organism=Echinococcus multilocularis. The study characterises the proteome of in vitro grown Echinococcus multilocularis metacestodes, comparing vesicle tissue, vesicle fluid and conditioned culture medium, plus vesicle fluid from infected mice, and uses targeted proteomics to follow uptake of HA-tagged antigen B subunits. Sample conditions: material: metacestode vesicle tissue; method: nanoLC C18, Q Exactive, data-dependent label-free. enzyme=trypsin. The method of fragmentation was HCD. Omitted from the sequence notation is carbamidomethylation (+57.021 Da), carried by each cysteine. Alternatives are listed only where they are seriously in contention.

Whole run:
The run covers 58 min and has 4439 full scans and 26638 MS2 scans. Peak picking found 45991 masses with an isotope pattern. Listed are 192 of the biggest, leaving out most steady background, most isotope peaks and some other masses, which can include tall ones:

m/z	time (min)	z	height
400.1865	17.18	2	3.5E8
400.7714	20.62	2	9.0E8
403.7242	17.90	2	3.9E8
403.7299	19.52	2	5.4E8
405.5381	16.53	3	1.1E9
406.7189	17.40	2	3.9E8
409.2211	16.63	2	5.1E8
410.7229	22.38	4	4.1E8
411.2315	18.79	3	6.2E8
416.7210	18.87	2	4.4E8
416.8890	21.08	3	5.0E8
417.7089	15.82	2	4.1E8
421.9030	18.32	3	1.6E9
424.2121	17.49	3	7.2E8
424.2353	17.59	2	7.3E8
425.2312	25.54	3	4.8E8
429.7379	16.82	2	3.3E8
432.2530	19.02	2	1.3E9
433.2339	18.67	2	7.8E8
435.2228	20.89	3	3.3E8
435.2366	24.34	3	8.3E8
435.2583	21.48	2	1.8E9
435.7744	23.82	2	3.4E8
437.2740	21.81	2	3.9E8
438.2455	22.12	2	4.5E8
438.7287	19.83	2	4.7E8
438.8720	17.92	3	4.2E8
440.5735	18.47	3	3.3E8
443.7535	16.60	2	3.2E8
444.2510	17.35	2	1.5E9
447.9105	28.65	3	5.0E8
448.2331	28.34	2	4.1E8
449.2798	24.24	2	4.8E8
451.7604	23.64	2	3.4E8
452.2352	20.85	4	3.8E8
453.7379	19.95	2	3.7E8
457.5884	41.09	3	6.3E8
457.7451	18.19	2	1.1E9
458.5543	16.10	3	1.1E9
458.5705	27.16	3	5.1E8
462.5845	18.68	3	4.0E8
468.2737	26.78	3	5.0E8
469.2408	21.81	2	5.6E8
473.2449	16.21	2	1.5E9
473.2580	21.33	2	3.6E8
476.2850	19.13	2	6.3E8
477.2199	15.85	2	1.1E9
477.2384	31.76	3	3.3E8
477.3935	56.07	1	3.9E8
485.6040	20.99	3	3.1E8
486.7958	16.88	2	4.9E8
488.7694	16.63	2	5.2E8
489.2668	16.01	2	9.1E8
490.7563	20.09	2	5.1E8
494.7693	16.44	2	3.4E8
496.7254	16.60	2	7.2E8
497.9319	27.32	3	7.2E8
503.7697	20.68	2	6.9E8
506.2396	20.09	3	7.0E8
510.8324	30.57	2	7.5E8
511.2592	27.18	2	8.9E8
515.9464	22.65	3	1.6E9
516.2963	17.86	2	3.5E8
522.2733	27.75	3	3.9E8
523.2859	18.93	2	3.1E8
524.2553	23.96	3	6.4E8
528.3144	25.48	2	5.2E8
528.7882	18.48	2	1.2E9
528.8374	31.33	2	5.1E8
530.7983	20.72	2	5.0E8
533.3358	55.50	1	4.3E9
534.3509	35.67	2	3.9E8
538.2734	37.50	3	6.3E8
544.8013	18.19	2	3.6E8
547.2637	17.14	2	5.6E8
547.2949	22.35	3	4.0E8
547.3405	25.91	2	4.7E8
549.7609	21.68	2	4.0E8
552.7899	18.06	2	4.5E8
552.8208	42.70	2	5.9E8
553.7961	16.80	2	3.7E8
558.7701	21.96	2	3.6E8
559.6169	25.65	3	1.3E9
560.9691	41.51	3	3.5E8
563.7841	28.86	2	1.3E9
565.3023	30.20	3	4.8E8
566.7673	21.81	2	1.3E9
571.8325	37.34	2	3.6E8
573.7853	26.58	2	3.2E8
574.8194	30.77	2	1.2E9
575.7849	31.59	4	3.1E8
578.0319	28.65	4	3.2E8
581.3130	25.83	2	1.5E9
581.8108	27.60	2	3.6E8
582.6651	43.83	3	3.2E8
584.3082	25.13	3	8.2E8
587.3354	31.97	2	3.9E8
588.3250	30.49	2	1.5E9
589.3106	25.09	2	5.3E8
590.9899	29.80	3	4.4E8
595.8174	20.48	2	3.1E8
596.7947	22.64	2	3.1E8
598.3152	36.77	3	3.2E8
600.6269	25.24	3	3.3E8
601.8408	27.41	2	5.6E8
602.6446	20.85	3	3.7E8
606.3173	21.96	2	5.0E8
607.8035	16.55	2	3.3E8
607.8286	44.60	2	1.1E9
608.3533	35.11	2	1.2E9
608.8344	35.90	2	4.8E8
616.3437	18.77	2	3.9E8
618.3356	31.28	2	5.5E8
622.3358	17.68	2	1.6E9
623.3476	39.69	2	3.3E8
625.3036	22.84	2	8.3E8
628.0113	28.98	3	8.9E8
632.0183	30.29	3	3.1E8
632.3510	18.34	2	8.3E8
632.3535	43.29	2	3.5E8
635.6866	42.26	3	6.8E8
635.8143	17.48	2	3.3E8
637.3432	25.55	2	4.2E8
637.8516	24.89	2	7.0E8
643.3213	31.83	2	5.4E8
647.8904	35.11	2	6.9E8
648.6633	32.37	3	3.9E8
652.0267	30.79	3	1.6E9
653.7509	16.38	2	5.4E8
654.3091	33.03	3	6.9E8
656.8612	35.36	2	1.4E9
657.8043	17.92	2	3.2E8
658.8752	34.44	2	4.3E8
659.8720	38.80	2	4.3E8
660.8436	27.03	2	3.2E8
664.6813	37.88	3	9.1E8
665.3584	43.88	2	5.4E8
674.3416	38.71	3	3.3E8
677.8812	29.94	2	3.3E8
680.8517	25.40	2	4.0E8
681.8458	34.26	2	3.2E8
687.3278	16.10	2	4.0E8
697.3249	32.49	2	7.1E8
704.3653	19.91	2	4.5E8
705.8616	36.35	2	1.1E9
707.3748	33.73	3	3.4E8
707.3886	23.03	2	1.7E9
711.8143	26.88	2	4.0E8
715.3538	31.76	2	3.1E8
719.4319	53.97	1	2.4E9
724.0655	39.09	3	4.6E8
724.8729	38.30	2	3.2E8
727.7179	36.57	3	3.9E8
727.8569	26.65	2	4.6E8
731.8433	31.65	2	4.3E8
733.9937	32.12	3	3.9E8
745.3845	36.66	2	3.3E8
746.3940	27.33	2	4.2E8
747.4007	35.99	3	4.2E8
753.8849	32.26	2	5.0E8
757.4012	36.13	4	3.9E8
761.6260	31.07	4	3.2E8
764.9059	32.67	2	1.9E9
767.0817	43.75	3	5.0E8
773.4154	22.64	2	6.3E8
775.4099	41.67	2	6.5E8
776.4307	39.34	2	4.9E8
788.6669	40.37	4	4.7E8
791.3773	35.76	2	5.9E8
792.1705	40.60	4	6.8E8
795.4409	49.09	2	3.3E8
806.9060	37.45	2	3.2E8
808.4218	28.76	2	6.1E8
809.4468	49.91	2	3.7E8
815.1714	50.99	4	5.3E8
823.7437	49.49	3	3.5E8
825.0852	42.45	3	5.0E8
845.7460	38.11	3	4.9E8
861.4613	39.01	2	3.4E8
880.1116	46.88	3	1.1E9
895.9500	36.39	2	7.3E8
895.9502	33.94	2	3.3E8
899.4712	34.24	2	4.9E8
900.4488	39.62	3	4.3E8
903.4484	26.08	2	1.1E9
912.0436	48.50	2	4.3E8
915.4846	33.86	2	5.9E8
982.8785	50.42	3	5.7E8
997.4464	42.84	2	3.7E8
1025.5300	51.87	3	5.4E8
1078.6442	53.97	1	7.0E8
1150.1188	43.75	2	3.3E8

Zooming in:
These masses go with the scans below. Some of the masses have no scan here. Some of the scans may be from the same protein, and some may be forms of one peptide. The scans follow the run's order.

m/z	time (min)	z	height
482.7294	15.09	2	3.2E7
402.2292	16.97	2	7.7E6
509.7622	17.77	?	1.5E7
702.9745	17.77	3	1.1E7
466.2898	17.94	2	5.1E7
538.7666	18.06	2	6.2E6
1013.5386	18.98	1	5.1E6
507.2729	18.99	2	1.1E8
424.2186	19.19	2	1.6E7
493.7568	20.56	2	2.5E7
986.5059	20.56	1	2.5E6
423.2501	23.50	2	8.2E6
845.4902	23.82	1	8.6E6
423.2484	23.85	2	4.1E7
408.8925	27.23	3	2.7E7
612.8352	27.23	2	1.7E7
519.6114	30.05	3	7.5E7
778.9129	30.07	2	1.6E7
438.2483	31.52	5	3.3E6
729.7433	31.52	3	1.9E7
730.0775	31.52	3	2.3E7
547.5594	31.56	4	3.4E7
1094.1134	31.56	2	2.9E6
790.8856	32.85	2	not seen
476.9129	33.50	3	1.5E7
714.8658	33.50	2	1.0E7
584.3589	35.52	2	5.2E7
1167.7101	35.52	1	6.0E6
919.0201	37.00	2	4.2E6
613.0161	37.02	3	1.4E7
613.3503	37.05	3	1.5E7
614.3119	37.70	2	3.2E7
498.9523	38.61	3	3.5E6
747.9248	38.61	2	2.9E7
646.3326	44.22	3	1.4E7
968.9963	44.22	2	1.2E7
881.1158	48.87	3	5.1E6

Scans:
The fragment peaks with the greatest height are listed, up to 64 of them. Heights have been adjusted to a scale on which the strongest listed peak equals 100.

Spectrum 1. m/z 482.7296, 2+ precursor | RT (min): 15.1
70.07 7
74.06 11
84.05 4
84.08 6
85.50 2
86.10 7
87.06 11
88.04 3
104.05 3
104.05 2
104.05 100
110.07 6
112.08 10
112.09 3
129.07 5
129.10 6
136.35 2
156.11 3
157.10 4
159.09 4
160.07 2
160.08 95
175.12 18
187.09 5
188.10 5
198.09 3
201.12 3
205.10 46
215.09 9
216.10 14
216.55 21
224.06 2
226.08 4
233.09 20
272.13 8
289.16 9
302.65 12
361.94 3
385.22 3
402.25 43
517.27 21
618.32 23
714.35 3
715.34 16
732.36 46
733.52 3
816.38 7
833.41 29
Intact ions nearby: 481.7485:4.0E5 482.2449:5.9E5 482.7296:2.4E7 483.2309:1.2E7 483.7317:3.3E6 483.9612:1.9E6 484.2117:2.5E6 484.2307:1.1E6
Possible peptides:
1) MTNTDLNR, probability 0.99
From: Ribosomal protein l4 (EmuJ_000860300, A0A068YFM2)
Assigned peaks: 74.06: imm T, 86.10: imm L/I, 87.06: imm N, 88.04: imm D, 104.05: imm M, 112.09: imm R-NH3, 175.12: y1, 188.10: internal TN-CO, 198.09: internal TN-H2O, 205.10: a2, 215.09: b2-H2O, 216.10: internal TN, 233.09: b2, 272.13: y2-NH3, 289.16: y2, 385.22: y3-NH3, 402.25: y3, 517.27: y4, 618.32: y5, 714.35: y6-H2O, 715.34: y6-NH3, 732.36: y6, 816.38: y7-NH3, 833.41: y7

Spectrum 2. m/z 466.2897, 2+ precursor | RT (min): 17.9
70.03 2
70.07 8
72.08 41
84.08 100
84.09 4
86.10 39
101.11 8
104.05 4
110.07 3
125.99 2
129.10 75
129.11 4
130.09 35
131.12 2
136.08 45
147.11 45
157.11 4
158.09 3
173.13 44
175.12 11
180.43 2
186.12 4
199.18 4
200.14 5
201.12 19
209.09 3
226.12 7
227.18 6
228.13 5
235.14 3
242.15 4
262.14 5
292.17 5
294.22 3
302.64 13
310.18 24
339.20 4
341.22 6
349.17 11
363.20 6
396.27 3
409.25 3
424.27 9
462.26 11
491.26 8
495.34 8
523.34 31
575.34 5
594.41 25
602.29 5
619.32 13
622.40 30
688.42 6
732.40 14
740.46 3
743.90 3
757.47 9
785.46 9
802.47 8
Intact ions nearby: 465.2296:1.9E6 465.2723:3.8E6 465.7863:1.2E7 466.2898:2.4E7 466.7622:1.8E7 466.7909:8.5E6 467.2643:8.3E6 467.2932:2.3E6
Possible peptides:
1) RGPIVVYK, probability 0.99
From: Ribosomal protein l4 (EmuJ_000860300, A0A068YFM2)
Assigned peaks: 70.07: imm P, 72.08: imm V, 84.08: imm K-NH3, 86.10: imm L/I, 101.11: imm K, 129.10: y1-H2O, 129.11: a1, 130.09: y1-NH3, 136.08: imm Y, 147.11: y1, 292.17: y2-H2O, 310.18: y2, 396.27: a4, 409.25: y3, 424.27: b4, 495.34: a5, 523.34: b5, 594.41: a6, 622.40: b6
Likely interfering peptide: SLLQQTSR, charge 2, m/z 466.76; its peaks: 175.12: y1, 201.12: b2, 363.20: y3, 491.26: y4, 619.32: y5, 732.40: y6

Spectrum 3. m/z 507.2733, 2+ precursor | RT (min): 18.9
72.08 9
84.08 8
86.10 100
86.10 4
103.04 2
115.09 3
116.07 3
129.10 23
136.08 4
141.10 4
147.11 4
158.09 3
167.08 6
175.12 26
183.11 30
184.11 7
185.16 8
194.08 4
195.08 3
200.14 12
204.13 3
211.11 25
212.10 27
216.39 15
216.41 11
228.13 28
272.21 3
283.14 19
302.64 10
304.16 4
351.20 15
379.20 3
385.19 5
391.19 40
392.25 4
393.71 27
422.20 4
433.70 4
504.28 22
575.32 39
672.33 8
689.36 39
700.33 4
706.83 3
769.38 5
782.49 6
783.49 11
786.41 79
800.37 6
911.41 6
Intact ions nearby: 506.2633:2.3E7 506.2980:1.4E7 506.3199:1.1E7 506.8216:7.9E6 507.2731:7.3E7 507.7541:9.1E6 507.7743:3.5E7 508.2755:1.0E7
Possible peptides:
1) LNPNAISER, probability 0.99
From: Ribosomal protein l4 (EmuJ_000860300, A0A068YFM2)
Assigned peaks: 86.10: imm L/I, 158.09: y1-NH3, 175.12: y1, 184.11: internal NP-CO, 200.14: a2, 211.11: b2-NH3, 212.10: internal NP, 228.13: b2, 283.14: internal PNA, 304.16: y2, 385.19: y7-NH3++, 391.19: y3, 393.71: y7++, 422.20: b4-NH3, 504.28: y4, 575.32: y5, 672.33: y6-NH3, 689.36: y6, 769.38: y7-NH3, 786.41: y7

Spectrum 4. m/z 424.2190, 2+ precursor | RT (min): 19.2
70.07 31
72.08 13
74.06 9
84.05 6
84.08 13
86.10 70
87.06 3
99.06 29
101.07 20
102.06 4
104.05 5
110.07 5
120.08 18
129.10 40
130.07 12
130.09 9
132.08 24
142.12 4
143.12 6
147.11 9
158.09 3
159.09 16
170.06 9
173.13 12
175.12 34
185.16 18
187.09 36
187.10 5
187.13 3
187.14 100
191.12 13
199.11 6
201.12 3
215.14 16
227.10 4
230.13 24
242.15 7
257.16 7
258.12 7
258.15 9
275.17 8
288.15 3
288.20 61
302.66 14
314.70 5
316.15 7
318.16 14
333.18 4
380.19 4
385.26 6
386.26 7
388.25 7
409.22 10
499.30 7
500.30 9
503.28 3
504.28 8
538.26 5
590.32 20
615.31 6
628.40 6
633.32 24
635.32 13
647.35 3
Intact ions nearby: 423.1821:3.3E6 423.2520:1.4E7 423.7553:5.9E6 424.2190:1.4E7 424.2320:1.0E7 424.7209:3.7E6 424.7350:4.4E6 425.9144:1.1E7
Possible peptides:
1) AWSDIQK, probability 0.99
From: Ribosomal protein l4 (EmuJ_000860300, A0A068YFM2)
Assigned peaks: 84.05: imm Q-NH3, 84.08: imm K-NH3, 86.10: imm L/I, 101.07: imm Q, 129.10: y1-H2O, 130.09: y1-NH3, 147.11: y1, 159.09: imm W, 230.13: a2, 257.16: y2-H2O, 258.12: b2, 258.15: y2-NH3, 275.17: y2, 316.15: internal SDI, 380.19: y6-NH3++, 388.25: y3, 503.28: y4, 590.32: y5

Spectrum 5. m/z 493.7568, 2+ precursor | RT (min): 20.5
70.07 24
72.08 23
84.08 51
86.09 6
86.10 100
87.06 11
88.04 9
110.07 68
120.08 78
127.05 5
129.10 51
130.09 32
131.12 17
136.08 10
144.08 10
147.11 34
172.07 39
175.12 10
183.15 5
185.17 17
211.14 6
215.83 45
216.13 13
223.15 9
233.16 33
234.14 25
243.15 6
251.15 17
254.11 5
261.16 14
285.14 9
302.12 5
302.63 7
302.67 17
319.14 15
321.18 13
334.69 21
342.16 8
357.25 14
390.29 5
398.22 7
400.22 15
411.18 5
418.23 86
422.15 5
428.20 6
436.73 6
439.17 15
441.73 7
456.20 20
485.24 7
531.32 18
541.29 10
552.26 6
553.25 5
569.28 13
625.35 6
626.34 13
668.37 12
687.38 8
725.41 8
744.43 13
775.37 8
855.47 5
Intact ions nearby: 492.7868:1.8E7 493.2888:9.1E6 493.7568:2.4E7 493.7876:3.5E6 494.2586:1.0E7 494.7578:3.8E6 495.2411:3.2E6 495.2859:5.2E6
Possible peptides:
1) NGFHLPSSK, probability 0.99
From: Ribosomal protein l4 (EmuJ_000860300, A0A068YFM2)
Assigned peaks: 70.07: imm P, 84.08: imm K-NH3, 86.10: imm L/I, 87.06: a1, 110.07: imm H, 120.08: imm F, 129.10: y1-H2O, 130.09: y1-NH3, 144.08: a2, 147.11: y1, 172.07: b2, 183.15: internal LP-CO, 211.14: internal LP, 216.13: y2-H2O, 223.15: internal HL-CO, 234.14: y2, 251.15: internal HL, 285.14: internal FH, 302.12: b3-NH3, 319.14: b3, 321.18: y3, 334.69: y6++, 342.16: internal GFH, 398.22: internal FHL, 400.22: y4-H2O, 418.23: y4, 428.20: a4, 436.73: y8++, 439.17: b4-NH3, 456.20: b4, 485.24: p-NH3++, 531.32: y5, 541.29: a5, 552.26: b5-NH3, 569.28: b5, 668.37: y6

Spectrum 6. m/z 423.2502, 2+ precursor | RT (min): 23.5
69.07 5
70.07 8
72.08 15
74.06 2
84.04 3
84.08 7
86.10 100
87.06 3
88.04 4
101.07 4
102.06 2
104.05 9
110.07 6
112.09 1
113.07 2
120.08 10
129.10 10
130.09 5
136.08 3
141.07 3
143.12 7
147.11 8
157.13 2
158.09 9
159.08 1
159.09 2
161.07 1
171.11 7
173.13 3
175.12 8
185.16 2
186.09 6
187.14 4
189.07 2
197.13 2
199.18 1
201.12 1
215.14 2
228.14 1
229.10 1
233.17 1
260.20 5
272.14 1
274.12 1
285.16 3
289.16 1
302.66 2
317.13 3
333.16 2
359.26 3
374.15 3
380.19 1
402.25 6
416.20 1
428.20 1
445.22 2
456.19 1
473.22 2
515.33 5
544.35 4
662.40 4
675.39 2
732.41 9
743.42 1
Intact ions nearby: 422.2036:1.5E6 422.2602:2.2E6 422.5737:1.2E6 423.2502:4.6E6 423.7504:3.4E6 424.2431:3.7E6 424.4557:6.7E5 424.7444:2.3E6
Possible peptides:
1) NMQVLIK, probability 0.95
From: Ribosomal protein l4 (EmuJ_000860300, A0A068YFM2)
Assigned peaks: 72.08: imm V, 84.04: imm Q-NH3, 84.08: imm K-NH3, 86.10: imm L/I, 87.06: a1, 101.07: imm Q, 104.05: imm M, 129.10: y1-H2O, 130.09: y1-NH3, 147.11: y1, 228.14: internal QV, 260.20: y2, 374.15: b3, 445.22: a4, 456.19: b4-NH3, 473.22: b4

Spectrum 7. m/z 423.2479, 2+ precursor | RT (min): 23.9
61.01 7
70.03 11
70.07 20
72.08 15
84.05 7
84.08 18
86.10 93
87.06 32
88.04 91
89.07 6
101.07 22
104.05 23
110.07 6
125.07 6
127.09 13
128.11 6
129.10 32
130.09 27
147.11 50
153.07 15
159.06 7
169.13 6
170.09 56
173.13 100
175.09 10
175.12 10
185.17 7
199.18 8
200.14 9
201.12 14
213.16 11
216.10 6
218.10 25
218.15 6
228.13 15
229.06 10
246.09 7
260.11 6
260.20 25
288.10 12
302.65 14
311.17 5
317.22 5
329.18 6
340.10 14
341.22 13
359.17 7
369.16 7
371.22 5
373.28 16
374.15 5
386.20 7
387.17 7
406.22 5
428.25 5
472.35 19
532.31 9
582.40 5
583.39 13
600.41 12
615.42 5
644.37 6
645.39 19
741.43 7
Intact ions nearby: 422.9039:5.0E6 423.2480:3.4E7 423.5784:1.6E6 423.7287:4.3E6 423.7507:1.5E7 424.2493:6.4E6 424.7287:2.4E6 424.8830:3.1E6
The same precursor as scan 6 and at about the same time. Shared peaks include that scan's b3, y1 and y2.
Possible peptides:
1) NMQVLIK, probability 0.99
From: Ribosomal protein l4 (EmuJ_000860300, A0A068YFM2)
Assigned peaks: 72.08: imm V, 84.05: imm Q-NH3, 84.08: imm K-NH3, 86.10: imm L/I, 87.06: a1, 101.07: imm Q, 104.05: imm M, 129.10: y1-H2O, 130.09: y1-NH3, 147.11: y1, 218.10: a2, 229.06: b2-NH3, 246.09: b2, 260.20: y2, 341.22: internal QVL, 359.17: internal MQV, 373.28: y3, 374.15: b3, 472.35: y4, 583.39: y5-NH3, 600.41: y5

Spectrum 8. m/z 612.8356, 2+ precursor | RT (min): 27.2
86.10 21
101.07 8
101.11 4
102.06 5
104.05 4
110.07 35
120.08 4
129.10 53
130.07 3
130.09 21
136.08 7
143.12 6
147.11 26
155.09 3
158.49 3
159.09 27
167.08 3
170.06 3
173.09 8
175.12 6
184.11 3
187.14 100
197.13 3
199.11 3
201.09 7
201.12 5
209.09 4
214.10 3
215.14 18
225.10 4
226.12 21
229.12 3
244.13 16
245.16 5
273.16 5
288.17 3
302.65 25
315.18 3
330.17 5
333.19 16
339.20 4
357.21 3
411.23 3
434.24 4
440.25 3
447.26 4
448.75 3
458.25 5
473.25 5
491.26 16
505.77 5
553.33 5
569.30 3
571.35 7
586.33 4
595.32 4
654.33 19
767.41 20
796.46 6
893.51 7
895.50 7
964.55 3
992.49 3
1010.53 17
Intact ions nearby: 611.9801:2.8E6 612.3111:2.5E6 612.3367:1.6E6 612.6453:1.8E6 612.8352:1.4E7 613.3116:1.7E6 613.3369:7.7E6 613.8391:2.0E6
Possible peptides:
1) TLDKLYGTWK, probability 0.99
From: Ribosomal protein l4 (EmuJ_000860300, A0A068YFM2)
Assigned peaks: 86.10: imm L/I, 101.11: imm K, 129.10: y1-H2O, 130.09: y1-NH3, 136.08: imm Y, 147.11: y1, 159.09: imm W, 187.14: a2, 197.13: b2-H2O, 201.12: internal LD-CO, 215.14: b2, 229.12: internal LD, 244.13: internal DK, 315.18: y2-H2O, 330.17: b3, 333.19: y2, 357.21: internal LDK, 434.24: y3, 440.25: b4-H2O, 473.25: y4-H2O, 491.26: y4, 505.77: y8++, 553.33: b5-H2O, 571.35: b5, 654.33: y5, 767.41: y6, 895.50: y7, 1010.53: y8

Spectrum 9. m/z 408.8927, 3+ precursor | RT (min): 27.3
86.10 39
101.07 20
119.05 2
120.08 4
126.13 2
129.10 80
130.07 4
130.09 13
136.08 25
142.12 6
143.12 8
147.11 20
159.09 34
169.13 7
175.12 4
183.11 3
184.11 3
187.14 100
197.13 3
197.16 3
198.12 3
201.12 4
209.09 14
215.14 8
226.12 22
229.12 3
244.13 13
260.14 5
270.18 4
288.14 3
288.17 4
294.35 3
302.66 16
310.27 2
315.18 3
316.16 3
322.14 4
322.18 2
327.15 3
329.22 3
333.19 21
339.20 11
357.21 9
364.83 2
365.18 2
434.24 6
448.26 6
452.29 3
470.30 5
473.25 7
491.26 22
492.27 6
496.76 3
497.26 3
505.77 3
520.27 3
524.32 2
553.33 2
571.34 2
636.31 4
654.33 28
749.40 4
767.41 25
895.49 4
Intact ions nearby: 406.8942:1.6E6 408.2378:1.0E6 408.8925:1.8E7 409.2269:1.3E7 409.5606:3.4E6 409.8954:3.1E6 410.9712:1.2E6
The same neutral mass as scan 8, at another charge and at about the same time. Shared peaks include that scan's b5, y1, y2, y3, y4, y5, y6 and y8++.
Possible peptides:
1) TLDKLYGTWK, probability 0.99
From: Ribosomal protein l4 (EmuJ_000860300, A0A068YFM2)
Assigned peaks: 86.10: imm L/I, 129.10: y1-H2O, 130.09: y1-NH3, 136.08: imm Y, 147.11: y1, 159.09: imm W, 187.14: a2, 197.13: b2-H2O, 201.12: internal LD-CO, 215.14: b2, 229.12: internal LD, 244.13: internal DK, 260.14: internal TW-CO, 288.14: internal TW, 315.18: y2-H2O, 316.16: y2-NH3, 322.14: internal YGT, 333.19: y2, 357.21: internal LDK, 434.24: y3, 448.26: y7++, 470.30: internal LDKL, 473.25: y4-H2O, 491.26: y4, 496.76: y8-H2O++, 497.26: y8-NH3++, 505.77: y8++, 520.27: internal DKLY, 553.33: b5-H2O, 571.34: b5, 636.31: y5-H2O, 654.33: y5, 749.40: y6-H2O, 767.41: y6

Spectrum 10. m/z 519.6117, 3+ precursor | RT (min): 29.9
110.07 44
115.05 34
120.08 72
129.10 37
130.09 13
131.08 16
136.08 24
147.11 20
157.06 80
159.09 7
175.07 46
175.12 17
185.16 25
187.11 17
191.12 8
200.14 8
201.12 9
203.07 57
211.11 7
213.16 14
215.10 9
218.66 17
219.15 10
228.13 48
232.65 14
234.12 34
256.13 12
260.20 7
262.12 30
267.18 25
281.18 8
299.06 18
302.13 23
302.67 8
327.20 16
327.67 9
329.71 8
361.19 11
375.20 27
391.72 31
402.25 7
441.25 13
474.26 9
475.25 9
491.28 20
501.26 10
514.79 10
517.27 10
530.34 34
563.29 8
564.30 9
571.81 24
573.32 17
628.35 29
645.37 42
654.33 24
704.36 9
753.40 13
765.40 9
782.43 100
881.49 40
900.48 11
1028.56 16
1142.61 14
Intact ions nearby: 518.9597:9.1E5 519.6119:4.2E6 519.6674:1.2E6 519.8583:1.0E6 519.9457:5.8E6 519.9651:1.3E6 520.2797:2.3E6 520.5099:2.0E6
Possible peptides:
1) SDVLNFVHDNLRK, probability 0.99
From: Ribosomal protein l4 (EmuJ_000860300, A0A068YFM2)
Assigned peaks: 110.07: imm H, 120.08: imm F, 129.10: y1-H2O, 130.09: y1-NH3, 147.11: y1, 175.07: a2, 185.16: internal VL-CO, 187.11: internal DV-CO, 200.14: y3-NH3++, 203.07: b2, 213.16: internal VL, 215.10: internal DV, 228.13: internal LN, 234.12: internal NF-CO, 262.12: internal NF, 302.13: b3, 327.20: internal VLN, 361.19: internal NFV, 375.20: internal LNF, 391.72: y6++, 441.25: y7++, 514.79: y8++, 530.34: y4, 563.29: y9-NH3++, 571.81: y9++, 628.35: y10++, 645.37: y5, 765.40: y6-NH3, 782.43: y6, 881.49: y7, 1028.56: y8, 1142.61: y9

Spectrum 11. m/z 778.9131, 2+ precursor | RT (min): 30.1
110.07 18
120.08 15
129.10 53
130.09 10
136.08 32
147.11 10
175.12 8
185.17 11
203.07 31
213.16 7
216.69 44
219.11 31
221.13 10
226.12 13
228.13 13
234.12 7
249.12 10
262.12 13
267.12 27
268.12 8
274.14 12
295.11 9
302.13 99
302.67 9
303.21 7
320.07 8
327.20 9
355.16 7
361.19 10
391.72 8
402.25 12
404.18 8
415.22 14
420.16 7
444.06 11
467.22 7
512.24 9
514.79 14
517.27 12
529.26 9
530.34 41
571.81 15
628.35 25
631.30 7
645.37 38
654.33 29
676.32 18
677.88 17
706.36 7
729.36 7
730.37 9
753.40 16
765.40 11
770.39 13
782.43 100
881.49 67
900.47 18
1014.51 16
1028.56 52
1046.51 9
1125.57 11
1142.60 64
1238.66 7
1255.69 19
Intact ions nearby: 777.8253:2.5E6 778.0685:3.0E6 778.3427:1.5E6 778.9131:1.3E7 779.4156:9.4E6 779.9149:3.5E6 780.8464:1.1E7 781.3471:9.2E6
Same neutral mass as scan 10, in a different charge state and at about the same time. The peaks in common include scan 10's y6, y6++, y7, y8, y8++, y9, y9++ and y10++.
Possible peptides:
1) SDVLNFVHDNLRK, probability 0.99
From: Ribosomal protein l4 (EmuJ_000860300, A0A068YFM2)
Assigned peaks: 110.07: imm H, 120.08: imm F, 129.10: y1-H2O, 130.09: y1-NH3, 147.11: y1, 185.17: internal VL-CO, 203.07: b2, 213.16: internal VL, 228.13: internal LN, 234.12: internal NF-CO, 262.12: internal NF, 274.14: a3, 302.13: b3, 303.21: y2, 327.20: internal VLN, 361.19: internal NFV, 391.72: y6++, 415.22: b4, 512.24: b5-NH3, 514.79: y8++, 529.26: b5, 530.34: y4, 571.81: y9++, 628.35: y10++, 645.37: y5, 676.32: b6, 677.88: y11++, 765.40: y6-NH3, 770.39: p-NH3++, 782.43: y6, 881.49: y7, 1028.56: y8, 1125.57: y9-NH3, 1142.60: y9, 1238.66: y10-NH3, 1255.69: y10

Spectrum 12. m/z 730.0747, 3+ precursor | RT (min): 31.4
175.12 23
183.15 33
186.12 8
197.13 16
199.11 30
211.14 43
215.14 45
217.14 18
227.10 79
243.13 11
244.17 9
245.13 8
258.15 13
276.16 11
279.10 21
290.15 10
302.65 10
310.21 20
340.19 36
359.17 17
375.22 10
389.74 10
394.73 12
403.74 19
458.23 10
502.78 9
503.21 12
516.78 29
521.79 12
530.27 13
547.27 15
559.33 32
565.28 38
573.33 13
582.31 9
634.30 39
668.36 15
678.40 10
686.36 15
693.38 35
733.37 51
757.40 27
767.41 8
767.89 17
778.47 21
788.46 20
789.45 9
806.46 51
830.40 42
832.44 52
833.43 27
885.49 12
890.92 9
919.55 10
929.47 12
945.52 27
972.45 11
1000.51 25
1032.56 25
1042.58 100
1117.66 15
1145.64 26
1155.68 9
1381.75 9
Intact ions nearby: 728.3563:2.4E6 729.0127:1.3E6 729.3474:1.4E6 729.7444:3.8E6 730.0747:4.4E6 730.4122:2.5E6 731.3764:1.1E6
Possible peptides:
1) GHRVDKIPELPLVVSGDVEK at M+1, probability 0.99
From: Ribosomal protein l4 (EmuJ_000860300, A0A068YFM2)
Assigned peaks: 183.15: internal IP-CO, 199.11: internal PE-CO, 211.14: internal IP, 215.14: internal EL-CO, 227.10: internal PE, 243.13: internal EL, 258.15: y2-H2O, 276.16: y2, 310.21: internal PLV, 340.19: internal IPE, 375.22: y3, 394.73: b7-H2O++, 403.74: b7++, 516.78: b9++, 521.79: y10++, 547.27: y5, 565.28: b5, 573.33: b10++, 634.30: y6, 678.40: b12++, 693.38: b6, 733.37: y7, 778.47: a7, 788.46: b7-H2O, 806.46: b7, 832.44: y8, 945.52: y9, 1032.56: b9, 1042.58: y10, 1117.66: a10, 1145.64: b10, 1381.75: y13

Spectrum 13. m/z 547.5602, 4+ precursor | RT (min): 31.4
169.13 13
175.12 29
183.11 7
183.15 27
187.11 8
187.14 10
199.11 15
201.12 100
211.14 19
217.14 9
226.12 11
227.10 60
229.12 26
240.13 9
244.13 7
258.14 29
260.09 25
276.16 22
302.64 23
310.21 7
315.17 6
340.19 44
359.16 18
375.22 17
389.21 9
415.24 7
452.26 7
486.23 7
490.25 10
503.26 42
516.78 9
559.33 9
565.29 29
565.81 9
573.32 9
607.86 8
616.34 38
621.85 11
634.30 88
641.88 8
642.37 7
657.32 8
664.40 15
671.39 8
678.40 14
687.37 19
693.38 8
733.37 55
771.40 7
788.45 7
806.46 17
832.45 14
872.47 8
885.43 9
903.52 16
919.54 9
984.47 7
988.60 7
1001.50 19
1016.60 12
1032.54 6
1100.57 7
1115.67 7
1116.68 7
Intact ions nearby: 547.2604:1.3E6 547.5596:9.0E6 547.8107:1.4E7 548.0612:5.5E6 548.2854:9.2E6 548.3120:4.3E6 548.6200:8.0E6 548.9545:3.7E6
Possible peptides:
1) GHRVDKIPELPLVVSGDVEK, probability 0.99
From: Ribosomal protein l4 (EmuJ_000860300, A0A068YFM2)
Assigned peaks: 226.12: internal VSG-H2O, 244.13: internal VSG, 258.14: y2-H2O, 260.09: internal SGD, 276.16: y2, 310.21: internal PLV, 340.19: internal IPE, 359.16: internal VSGD, 375.22: y3, 452.26: b8++, 490.25: y4, 516.78: b9++, 565.29: b5, 573.32: b10++, 621.85: b11++, 634.30: y6, 678.40: b12++, 693.38: b6, 733.37: y7, 788.45: b7-H2O, 806.46: b7, 832.45: y8, 903.52: b8
Likely interfering peptide: DLADKVENAAINVDR, charge 3, m/z 548.29; its peaks: 175.12: y1, 229.12: b2, 389.21: y3, 503.26: y4, 616.34: y5, 872.47: y8, 885.43: b8, 1001.50: y9, 1100.57: y10

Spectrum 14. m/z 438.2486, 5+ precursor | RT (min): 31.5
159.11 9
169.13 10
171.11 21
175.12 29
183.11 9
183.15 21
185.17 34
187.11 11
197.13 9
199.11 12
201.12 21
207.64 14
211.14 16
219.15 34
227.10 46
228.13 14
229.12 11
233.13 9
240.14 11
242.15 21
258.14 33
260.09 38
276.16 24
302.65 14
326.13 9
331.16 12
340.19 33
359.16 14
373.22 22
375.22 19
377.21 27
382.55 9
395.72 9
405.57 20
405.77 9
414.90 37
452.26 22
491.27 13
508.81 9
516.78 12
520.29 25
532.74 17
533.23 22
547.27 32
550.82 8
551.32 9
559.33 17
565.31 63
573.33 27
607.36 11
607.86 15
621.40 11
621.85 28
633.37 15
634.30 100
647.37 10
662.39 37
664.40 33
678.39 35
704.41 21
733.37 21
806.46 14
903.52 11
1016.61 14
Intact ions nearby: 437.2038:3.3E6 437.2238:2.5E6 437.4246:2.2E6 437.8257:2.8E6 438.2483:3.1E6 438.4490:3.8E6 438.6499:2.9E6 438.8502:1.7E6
The same neutral mass as scan 13, in a different charge state and at about the same time. Recurring here: that scan's b9++, b10++, b11++, b12++, y2, y3, y6 and y7.
Possible peptides:
1) GHRVDKIPELPLVVSGDVEK, probability 0.99
From: Ribosomal protein l4 (EmuJ_000860300, A0A068YFM2)
Assigned peaks: 258.14: y2-H2O, 260.09: internal SGD, 276.16: y2, 340.19: internal IPE, 359.16: internal VSGD, 375.22: y3, 382.55: b10+++, 414.90: b11+++, 452.26: b8++, 516.78: b9++, 547.27: y5, 573.33: b10++, 621.85: b11++, 634.30: y6, 678.39: b12++, 733.37: y7, 806.46: b7, 903.52: b8

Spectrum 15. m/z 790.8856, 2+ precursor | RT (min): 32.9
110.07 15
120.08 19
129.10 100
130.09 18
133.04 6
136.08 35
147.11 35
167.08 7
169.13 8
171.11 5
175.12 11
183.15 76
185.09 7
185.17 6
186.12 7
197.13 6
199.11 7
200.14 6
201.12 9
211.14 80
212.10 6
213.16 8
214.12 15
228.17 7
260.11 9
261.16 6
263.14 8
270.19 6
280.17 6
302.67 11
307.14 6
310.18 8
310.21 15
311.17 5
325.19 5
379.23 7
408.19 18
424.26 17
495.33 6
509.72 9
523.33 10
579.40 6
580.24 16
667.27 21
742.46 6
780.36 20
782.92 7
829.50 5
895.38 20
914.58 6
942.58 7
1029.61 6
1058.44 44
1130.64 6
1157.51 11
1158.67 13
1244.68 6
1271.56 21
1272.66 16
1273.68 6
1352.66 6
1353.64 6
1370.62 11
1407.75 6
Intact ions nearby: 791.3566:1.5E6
Possible peptides:
1) PLVNVYDLSGDCTK, probability 0.99
From: Ribosomal protein l4 (EmuJ_000860300, A0A068YFM2)
Assigned peaks: 129.10: y1-H2O, 130.09: y1-NH3, 133.04: imm C(cam), 136.08: imm Y, 147.11: y1, 183.15: a2, 185.17: internal LV-CO, 186.12: internal VN-CO, 201.12: internal LS, 211.14: b2, 213.16: internal LV, 214.12: internal VN, 263.14: internal VY, 310.21: b3, 408.19: y3, 495.33: a5, 523.33: b5, 580.24: y5, 667.27: y6, 780.36: y7, 895.38: y8, 1058.44: y9, 1157.51: y10, 1271.56: y11, 1370.62: y12

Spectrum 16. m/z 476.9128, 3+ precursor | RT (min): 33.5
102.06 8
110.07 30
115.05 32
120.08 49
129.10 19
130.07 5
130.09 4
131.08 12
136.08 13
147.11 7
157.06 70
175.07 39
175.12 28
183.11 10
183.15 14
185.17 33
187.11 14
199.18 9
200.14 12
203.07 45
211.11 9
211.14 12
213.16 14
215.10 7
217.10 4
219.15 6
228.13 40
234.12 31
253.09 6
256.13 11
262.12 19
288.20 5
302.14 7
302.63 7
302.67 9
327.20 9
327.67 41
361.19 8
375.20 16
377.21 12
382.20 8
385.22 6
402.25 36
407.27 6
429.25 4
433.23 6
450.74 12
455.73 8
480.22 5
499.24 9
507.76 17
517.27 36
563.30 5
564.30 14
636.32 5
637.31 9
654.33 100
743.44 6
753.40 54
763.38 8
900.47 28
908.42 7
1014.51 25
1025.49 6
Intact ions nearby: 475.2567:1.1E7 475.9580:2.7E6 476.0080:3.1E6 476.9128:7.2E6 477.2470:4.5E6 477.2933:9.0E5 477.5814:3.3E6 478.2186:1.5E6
Compared with scan 11, this peptide measures about 128.10 Da lighter. Shared peaks include that scan's b2 and b3. Moved by the same mass, divided by the ion's charge: scan 11's y2 to 175.12 (y1 here), y4 to 402.25 (y3 here), y5 to 517.27 (y4 here), y6 to 654.33 (y5 here), y6++ to 327.67 (y5++ here).
Possible peptides:
1) SDVLNFVHDNLR, probability 0.99
From: Ribosomal protein l4 (EmuJ_000860300, A0A068YFM2)
Assigned peaks: 110.07: imm H, 120.08: imm F, 175.07: a2, 175.12: y1, 185.17: internal VL-CO, 187.11: internal DV-CO, 200.14: internal LN-CO, 203.07: b2, 213.16: internal VL, 215.10: internal DV, 228.13: internal LN, 234.12: internal NF-CO, 253.09: internal HD, 262.12: internal NF, 288.20: y2, 302.14: b3, 327.20: internal VLN, 327.67: y5++, 361.19: internal NFV, 375.20: internal LNF, 377.21: y6++, 385.22: y3-NH3, 402.25: y3, 450.74: y7++, 480.22: internal HDNL, 499.24: y8-NH3++, 507.76: y8++, 517.27: y4, 564.30: y9++, 636.32: y5-H2O, 637.31: y5-NH3, 654.33: y5, 753.40: y6, 900.47: y7, 1014.51: y8

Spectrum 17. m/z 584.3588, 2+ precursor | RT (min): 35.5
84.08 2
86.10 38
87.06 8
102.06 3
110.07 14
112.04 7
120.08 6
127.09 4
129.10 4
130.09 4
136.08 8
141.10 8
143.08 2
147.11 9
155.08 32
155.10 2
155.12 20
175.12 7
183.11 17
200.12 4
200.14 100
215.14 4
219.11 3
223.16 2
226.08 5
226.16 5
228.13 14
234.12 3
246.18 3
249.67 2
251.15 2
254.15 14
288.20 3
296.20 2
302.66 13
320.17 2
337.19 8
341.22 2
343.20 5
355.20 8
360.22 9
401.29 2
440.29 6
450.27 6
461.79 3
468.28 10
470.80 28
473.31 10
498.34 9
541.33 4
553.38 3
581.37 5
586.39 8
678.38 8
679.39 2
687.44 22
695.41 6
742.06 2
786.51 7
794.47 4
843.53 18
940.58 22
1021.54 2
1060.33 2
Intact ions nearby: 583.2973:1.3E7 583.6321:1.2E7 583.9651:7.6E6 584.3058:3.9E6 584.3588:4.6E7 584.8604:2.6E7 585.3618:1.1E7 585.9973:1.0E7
Possible peptides:
1) NIPGVTLLNVK, probability 0.99
From: Ribosomal protein l4 (EmuJ_000860300, A0A068YFM2)
Assigned peaks: 84.08: imm K-NH3, 86.10: imm L/I, 87.06: a1, 127.09: internal PG-CO, 129.10: y1-H2O, 130.09: y1-NH3, 147.11: y1, 155.08: internal PG, 200.14: a2, 215.14: internal TL, 228.13: b2, 246.18: y2, 254.15: internal PGV, 341.22: internal LLN, 343.20: y3-NH3, 355.20: internal PGVT, 360.22: y3, 440.29: internal LLNV, 461.79: y9-H2O++, 468.28: internal PGVTL, 470.80: y9++, 473.31: y4, 581.37: internal PGVTLL, 586.39: y5, 678.38: b7-NH3, 687.44: y6, 695.41: b7, 786.51: y7, 843.53: y8, 940.58: y9

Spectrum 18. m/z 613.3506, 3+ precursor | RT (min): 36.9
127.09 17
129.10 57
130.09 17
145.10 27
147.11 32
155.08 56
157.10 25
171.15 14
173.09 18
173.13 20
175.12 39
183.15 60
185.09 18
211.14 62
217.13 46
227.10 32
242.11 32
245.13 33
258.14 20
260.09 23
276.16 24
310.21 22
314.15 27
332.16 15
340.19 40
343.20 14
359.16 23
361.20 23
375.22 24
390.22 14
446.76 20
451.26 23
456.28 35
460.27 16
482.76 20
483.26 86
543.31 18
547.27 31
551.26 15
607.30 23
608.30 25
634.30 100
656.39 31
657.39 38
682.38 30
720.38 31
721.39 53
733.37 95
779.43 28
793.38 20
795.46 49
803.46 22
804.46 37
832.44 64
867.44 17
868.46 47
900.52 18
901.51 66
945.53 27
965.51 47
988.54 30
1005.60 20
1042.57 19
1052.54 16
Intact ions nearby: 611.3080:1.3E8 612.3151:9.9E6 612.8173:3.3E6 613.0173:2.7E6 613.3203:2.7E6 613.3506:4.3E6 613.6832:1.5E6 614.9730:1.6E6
Possible peptides:
1) VDKIPELPLVVSGDVEK at M+1, probability 0.99
From: Ribosomal protein l4 (EmuJ_000860300, A0A068YFM2)
Assigned peaks: 129.10: y1-H2O, 130.09: y1-NH3, 147.11: y1, 258.14: y2-H2O, 260.09: internal SGD, 276.16: y2, 310.21: internal PLV, 340.19: internal IPE, 343.20: b3, 359.16: internal VSGD, 375.22: y3, 446.76: b8++, 456.28: b4, 547.27: y5, 634.30: y6, 682.38: b6, 733.37: y7, 795.46: b7, 803.46: y15-NH3++, 832.44: y8, 945.53: y9, 1005.60: b9, 1042.57: y10

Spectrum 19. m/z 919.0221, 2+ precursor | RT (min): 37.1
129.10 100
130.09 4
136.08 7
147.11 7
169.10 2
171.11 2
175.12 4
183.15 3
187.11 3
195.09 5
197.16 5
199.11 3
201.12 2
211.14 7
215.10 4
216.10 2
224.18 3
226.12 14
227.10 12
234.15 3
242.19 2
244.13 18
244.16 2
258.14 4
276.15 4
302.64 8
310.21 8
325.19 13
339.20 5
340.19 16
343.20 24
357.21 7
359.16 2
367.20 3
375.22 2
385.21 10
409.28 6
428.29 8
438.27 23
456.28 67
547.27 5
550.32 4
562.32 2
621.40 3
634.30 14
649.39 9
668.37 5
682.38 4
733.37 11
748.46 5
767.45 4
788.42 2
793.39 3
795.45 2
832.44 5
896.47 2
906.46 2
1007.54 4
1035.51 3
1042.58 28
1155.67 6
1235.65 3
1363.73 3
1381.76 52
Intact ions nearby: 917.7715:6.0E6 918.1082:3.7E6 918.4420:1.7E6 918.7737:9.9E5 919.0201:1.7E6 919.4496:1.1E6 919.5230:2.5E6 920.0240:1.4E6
Compared with scan 14, this peptide measures about 350.18 Da lighter. Shared peaks include scan 14's y2, y3, y5, y6 and y7. Shifted by that mass: that scan's b7 to 456.28 (b4 here).
Possible peptides:
1) VDKIPELPLVVSGDVEK, probability 0.99
From: Ribosomal protein l4 (EmuJ_000860300, A0A068YFM2)
Assigned peaks: 129.10: y1-H2O, 130.09: y1-NH3, 147.11: y1, 183.15: internal IP-CO, 187.11: a2, 199.11: internal PE-CO, 211.14: internal IP, 215.10: b2, 227.10: internal PE, 242.19: internal KI, 244.13: internal DK, 258.14: y2-H2O, 276.15: y2, 310.21: internal PLV, 325.19: b3-H2O, 340.19: internal IPE, 343.20: b3, 357.21: y3-H2O, 359.16: internal VSGD, 375.22: y3, 409.28: internal PLVV, 428.29: a4, 438.27: b4-H2O, 456.28: b4, 547.27: y5, 550.32: internal PELPL, 634.30: y6, 649.39: internal PELPLV, 682.38: b6, 733.37: y7, 795.45: b7, 832.44: y8, 1042.58: y10, 1155.67: y11, 1363.73: y13-H2O, 1381.76: y13

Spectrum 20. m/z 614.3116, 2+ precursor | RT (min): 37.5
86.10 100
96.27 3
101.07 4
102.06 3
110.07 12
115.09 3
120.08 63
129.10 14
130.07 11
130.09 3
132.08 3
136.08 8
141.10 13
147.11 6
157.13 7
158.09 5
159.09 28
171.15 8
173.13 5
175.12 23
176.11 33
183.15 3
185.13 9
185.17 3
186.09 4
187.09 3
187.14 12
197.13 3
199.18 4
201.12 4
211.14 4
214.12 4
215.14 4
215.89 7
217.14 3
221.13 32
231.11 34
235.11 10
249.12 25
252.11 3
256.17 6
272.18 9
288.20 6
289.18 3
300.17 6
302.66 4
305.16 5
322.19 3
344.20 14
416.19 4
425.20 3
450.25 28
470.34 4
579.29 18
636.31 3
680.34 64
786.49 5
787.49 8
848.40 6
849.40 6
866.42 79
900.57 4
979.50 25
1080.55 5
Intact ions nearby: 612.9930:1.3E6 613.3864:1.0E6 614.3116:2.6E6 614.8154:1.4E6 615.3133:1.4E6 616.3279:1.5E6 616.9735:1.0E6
Possible peptides:
1) FTIWTEGAFR, probability 0.99
From: Ribosomal protein l4 (EmuJ_000860300, A0A068YFM2)
Assigned peaks: 86.10: imm L/I, 102.06: imm E, 120.08: imm F, 158.09: y1-NH3, 159.09: imm W, 175.12: y1, 187.14: internal TI-CO, 197.13: internal TI-H2O, 215.14: internal TI, 221.13: a2, 231.11: b2-H2O, 249.12: b2, 272.18: internal IW-CO, 300.17: internal IW, 305.16: y2-NH3, 322.19: y2, 344.20: b3-H2O, 425.20: y7-NH3++, 450.25: y4, 579.29: y5, 680.34: y6, 848.40: y7-H2O, 849.40: y7-NH3, 866.42: y7, 979.50: y8, 1080.55: y9

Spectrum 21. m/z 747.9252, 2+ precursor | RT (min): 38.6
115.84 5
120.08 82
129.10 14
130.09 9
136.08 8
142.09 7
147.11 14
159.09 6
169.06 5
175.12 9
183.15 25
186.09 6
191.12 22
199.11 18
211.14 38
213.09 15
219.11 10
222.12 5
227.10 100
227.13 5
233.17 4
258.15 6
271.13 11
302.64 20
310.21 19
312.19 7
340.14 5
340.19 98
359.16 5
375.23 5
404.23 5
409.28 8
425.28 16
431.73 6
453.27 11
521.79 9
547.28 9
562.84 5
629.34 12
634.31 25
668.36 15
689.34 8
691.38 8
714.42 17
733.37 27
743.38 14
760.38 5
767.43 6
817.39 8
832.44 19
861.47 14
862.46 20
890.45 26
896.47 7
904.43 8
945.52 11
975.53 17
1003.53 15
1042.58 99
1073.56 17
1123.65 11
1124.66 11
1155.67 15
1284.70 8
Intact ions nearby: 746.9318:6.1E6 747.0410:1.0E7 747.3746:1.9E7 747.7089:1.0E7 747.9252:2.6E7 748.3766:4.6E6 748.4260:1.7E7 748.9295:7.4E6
Against scan 19, this peptide measures about 342.19 Da lighter. Recurring here: that scan's y1, y3, y5, y6, y7, y8, y10 and y11. Shifted by that mass: scan 19's b6 to 340.19 (b3 here), b7 to 453.27 (b4 here).
Possible peptides:
1) IPELPLVVSGDVEK, probability 0.99
From: Ribosomal protein l4 (EmuJ_000860300, A0A068YFM2)
Assigned peaks: 129.10: y1-H2O, 130.09: y1-NH3, 147.11: y1, 183.15: a2, 199.11: internal PE-CO, 211.14: b2, 227.10: internal PE, 258.15: y2-H2O, 310.21: internal PLV, 312.19: a3, 340.19: b3, 359.16: internal VSGD, 375.23: y3, 409.28: internal PLVV, 425.28: a4, 453.27: b4, 521.79: y10++, 547.28: y5, 634.31: y6, 691.38: y13++, 733.37: y7, 832.44: y8, 945.52: y9, 1042.58: y10, 1155.67: y11, 1284.70: y12
Likely interfering peptide: LFRPDNFIFGQSGAGNNWAK, charge 3, m/z 747.04; its peaks: 404.23: y3, 629.34: b5, 689.34: y6, 743.38: b6, 817.39: y8, 890.45: b7, 904.43: y9, 1003.53: b8

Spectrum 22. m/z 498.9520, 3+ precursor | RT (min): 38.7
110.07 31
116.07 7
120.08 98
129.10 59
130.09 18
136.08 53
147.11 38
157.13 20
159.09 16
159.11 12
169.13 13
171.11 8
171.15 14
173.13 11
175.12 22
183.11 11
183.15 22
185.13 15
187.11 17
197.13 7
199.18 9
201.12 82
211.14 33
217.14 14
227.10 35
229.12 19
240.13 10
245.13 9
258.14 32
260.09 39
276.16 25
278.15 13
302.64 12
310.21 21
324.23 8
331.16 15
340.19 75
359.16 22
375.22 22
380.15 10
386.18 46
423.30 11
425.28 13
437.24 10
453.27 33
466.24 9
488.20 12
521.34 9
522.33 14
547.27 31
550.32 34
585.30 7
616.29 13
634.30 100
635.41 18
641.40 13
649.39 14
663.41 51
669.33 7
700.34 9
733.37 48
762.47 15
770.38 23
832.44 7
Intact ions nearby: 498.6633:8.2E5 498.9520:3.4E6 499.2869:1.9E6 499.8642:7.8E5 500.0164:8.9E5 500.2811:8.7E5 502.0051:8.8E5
Same neutral mass as scan 21, at another charge and at about the same time. The peaks in common include that scan's b3, b4, y1, y3, y5, y6, y7 and y8.
Possible peptides:
1) IPELPLVVSGDVEK, probability 0.99
From: Ribosomal protein l4 (EmuJ_000860300, A0A068YFM2)
Assigned peaks: 129.10: y1-H2O, 130.09: y1-NH3, 147.11: y1, 183.15: a2, 211.14: b2, 258.14: y2-H2O, 260.09: internal SGD, 276.16: y2, 310.21: internal PLV, 324.23: internal LPL, 340.19: b3, 359.16: internal VSGD, 375.22: y3, 423.30: internal LPLV, 425.28: a4, 437.24: internal PELP, 453.27: b4, 522.33: a5, 547.27: y5, 550.32: b5, 616.29: y6-H2O, 634.30: y6, 635.41: a6, 649.39: internal PELPLV, 663.41: b6, 733.37: y7, 762.47: b7, 832.44: y8

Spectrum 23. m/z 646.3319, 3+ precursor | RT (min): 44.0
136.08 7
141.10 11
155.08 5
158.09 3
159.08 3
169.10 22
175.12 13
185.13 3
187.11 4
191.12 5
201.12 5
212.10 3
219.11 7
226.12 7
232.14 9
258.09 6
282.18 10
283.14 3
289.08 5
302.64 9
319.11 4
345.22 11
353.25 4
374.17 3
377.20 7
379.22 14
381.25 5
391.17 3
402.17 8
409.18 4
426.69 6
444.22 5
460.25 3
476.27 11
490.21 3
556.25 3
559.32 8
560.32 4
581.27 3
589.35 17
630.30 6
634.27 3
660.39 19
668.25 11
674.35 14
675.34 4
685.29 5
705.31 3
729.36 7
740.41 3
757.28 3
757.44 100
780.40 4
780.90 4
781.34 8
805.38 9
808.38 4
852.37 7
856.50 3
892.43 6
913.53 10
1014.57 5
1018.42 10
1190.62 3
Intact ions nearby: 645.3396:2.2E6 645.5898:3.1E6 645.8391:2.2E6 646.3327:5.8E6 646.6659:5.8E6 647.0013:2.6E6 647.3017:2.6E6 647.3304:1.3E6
Possible peptides:
1) FAMCSAIAATGVPALVMAR, probability 0.99
From: Ribosomal protein l4 (EmuJ_000860300, A0A068YFM2)
Assigned peaks: 141.10: internal PA-CO, 158.09: y1-NH3, 159.08: internal SA, 169.10: internal PA, 175.12: y1, 185.13: internal AI, 191.12: a2, 219.11: b2, 282.18: internal PAL, 319.11: internal CSA, 377.20: y3, 379.22: y7++, 381.25: internal VPAL, 476.27: y4, 589.35: y5, 660.39: y6, 668.25: b6, 740.41: y7-NH3, 757.44: y7, 781.34: b7, 852.37: b8, 913.53: y9, 1014.57: y10
Likely interfering peptide: DVGHFEFADIMDVDGLR, charge 3, m/z 645.97; its peaks: 345.22: y3, 409.18: b4, 460.25: y4, 559.32: y5, 674.35: y6, 685.29: b6, 805.38: y7, 1018.42: b9

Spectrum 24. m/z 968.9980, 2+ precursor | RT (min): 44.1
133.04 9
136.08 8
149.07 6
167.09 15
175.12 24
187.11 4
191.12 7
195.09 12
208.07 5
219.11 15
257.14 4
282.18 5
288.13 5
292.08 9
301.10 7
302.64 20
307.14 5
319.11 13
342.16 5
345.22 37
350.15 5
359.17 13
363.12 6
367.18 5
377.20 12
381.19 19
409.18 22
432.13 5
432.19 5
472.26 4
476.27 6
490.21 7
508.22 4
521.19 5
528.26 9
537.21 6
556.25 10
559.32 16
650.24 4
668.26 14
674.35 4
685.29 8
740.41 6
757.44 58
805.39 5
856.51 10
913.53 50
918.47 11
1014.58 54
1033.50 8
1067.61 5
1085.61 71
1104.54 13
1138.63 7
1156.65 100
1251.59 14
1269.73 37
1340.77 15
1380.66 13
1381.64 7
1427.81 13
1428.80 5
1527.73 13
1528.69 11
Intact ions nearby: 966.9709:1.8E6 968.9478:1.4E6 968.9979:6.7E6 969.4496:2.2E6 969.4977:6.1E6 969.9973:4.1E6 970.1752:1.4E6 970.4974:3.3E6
The same neutral mass as scan 23, in a different charge state and at about the same time. Shared peaks include scan 23's b2, b6, y1, y3, y4, y7, y9 and y10.
Possible peptides:
1) FAMCSAIAATGVPALVMAR, probability 0.99
From: Ribosomal protein l4 (EmuJ_000860300, A0A068YFM2)
Assigned peaks: 133.04: imm C(cam), 175.12: y1, 191.12: a2, 219.11: b2, 282.18: internal PAL, 292.08: internal MC, 301.10: internal CSA-H2O, 319.11: internal CSA, 350.15: b3, 363.12: internal AMC, 377.20: y3, 432.19: internal CSAI, 476.27: y4, 650.24: b6-H2O, 668.26: b6, 740.41: y7-NH3, 757.44: y7, 856.51: y8, 913.53: y9, 1014.58: y10, 1067.61: y11-H2O, 1085.61: y11, 1156.65: y12, 1269.73: y13, 1340.77: y14, 1427.81: y15

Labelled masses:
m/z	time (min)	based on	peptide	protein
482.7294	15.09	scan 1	MTNTDLNR	Ribosomal protein l4 (A0A068YFM2)
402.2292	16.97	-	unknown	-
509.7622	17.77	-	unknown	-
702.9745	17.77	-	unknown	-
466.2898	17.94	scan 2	RGPIVVYK	Ribosomal protein l4 (A0A068YFM2)
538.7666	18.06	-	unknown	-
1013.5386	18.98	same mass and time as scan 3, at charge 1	LNPNAISER	Ribosomal protein l4 (A0A068YFM2)
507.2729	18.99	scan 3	LNPNAISER	Ribosomal protein l4 (A0A068YFM2)
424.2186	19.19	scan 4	AWSDIQK	Ribosomal protein l4 (A0A068YFM2)
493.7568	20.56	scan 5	NGFHLPSSK	Ribosomal protein l4 (A0A068YFM2)
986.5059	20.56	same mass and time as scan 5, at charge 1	NGFHLPSSK	Ribosomal protein l4 (A0A068YFM2)
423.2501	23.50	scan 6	NMQVLIK	Ribosomal protein l4 (A0A068YFM2)
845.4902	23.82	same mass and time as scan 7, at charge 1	NMQVLIK	Ribosomal protein l4 (A0A068YFM2)
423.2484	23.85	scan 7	NMQVLIK	Ribosomal protein l4 (A0A068YFM2)
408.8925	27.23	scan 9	TLDKLYGTWK	Ribosomal protein l4 (A0A068YFM2)
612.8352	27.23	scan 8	TLDKLYGTWK	Ribosomal protein l4 (A0A068YFM2)
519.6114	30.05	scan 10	SDVLNFVHDNLRK	Ribosomal protein l4 (A0A068YFM2)
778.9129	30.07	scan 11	SDVLNFVHDNLRK	Ribosomal protein l4 (A0A068YFM2)
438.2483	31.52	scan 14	GHRVDKIPELPLVVSGDVEK	Ribosomal protein l4 (A0A068YFM2)
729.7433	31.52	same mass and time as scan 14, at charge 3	GHRVDKIPELPLVVSGDVEK	Ribosomal protein l4 (A0A068YFM2)
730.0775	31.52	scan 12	GHRVDKIPELPLVVSGDVEK at M+1	Ribosomal protein l4 (A0A068YFM2)
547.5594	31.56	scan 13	GHRVDKIPELPLVVSGDVEK	Ribosomal protein l4 (A0A068YFM2)
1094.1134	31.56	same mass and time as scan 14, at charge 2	GHRVDKIPELPLVVSGDVEK	Ribosomal protein l4 (A0A068YFM2)
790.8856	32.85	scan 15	PLVNVYDLSGDCTK	Ribosomal protein l4 (A0A068YFM2)
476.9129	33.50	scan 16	SDVLNFVHDNLR	Ribosomal protein l4 (A0A068YFM2)
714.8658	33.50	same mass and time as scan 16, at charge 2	SDVLNFVHDNLR	Ribosomal protein l4 (A0A068YFM2)
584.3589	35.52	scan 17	NIPGVTLLNVK	Ribosomal protein l4 (A0A068YFM2)
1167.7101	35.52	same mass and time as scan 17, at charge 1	NIPGVTLLNVK	Ribosomal protein l4 (A0A068YFM2)
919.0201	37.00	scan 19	VDKIPELPLVVSGDVEK	Ribosomal protein l4 (A0A068YFM2)
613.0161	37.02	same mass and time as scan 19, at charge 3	VDKIPELPLVVSGDVEK	Ribosomal protein l4 (A0A068YFM2)
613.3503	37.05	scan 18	VDKIPELPLVVSGDVEK at M+1	Ribosomal protein l4 (A0A068YFM2)
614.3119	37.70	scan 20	FTIWTEGAFR	Ribosomal protein l4 (A0A068YFM2)
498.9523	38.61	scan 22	IPELPLVVSGDVEK	Ribosomal protein l4 (A0A068YFM2)
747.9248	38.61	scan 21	IPELPLVVSGDVEK	Ribosomal protein l4 (A0A068YFM2)
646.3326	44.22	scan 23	FAMCSAIAATGVPALVMAR	Ribosomal protein l4 (A0A068YFM2)
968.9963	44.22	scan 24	FAMCSAIAATGVPALVMAR	Ribosomal protein l4 (A0A068YFM2)
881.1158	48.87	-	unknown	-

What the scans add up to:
- Scans 1, 2, 3, 4, 5, 6, 7, 8, 9, 10, 11, 12, 13, 14, 15, 16, 17, 18, 19, 20, 21, 22, 23 and 24: 16 peptides of Ribosomal protein l4 (EmuJ_000860300, A0A068YFM2). These scans cover residues 87-100, 115-127, 203-241, 257-263, 286-293, 304-314, 330-349, 356-372 and 404-419 of its 454 residues.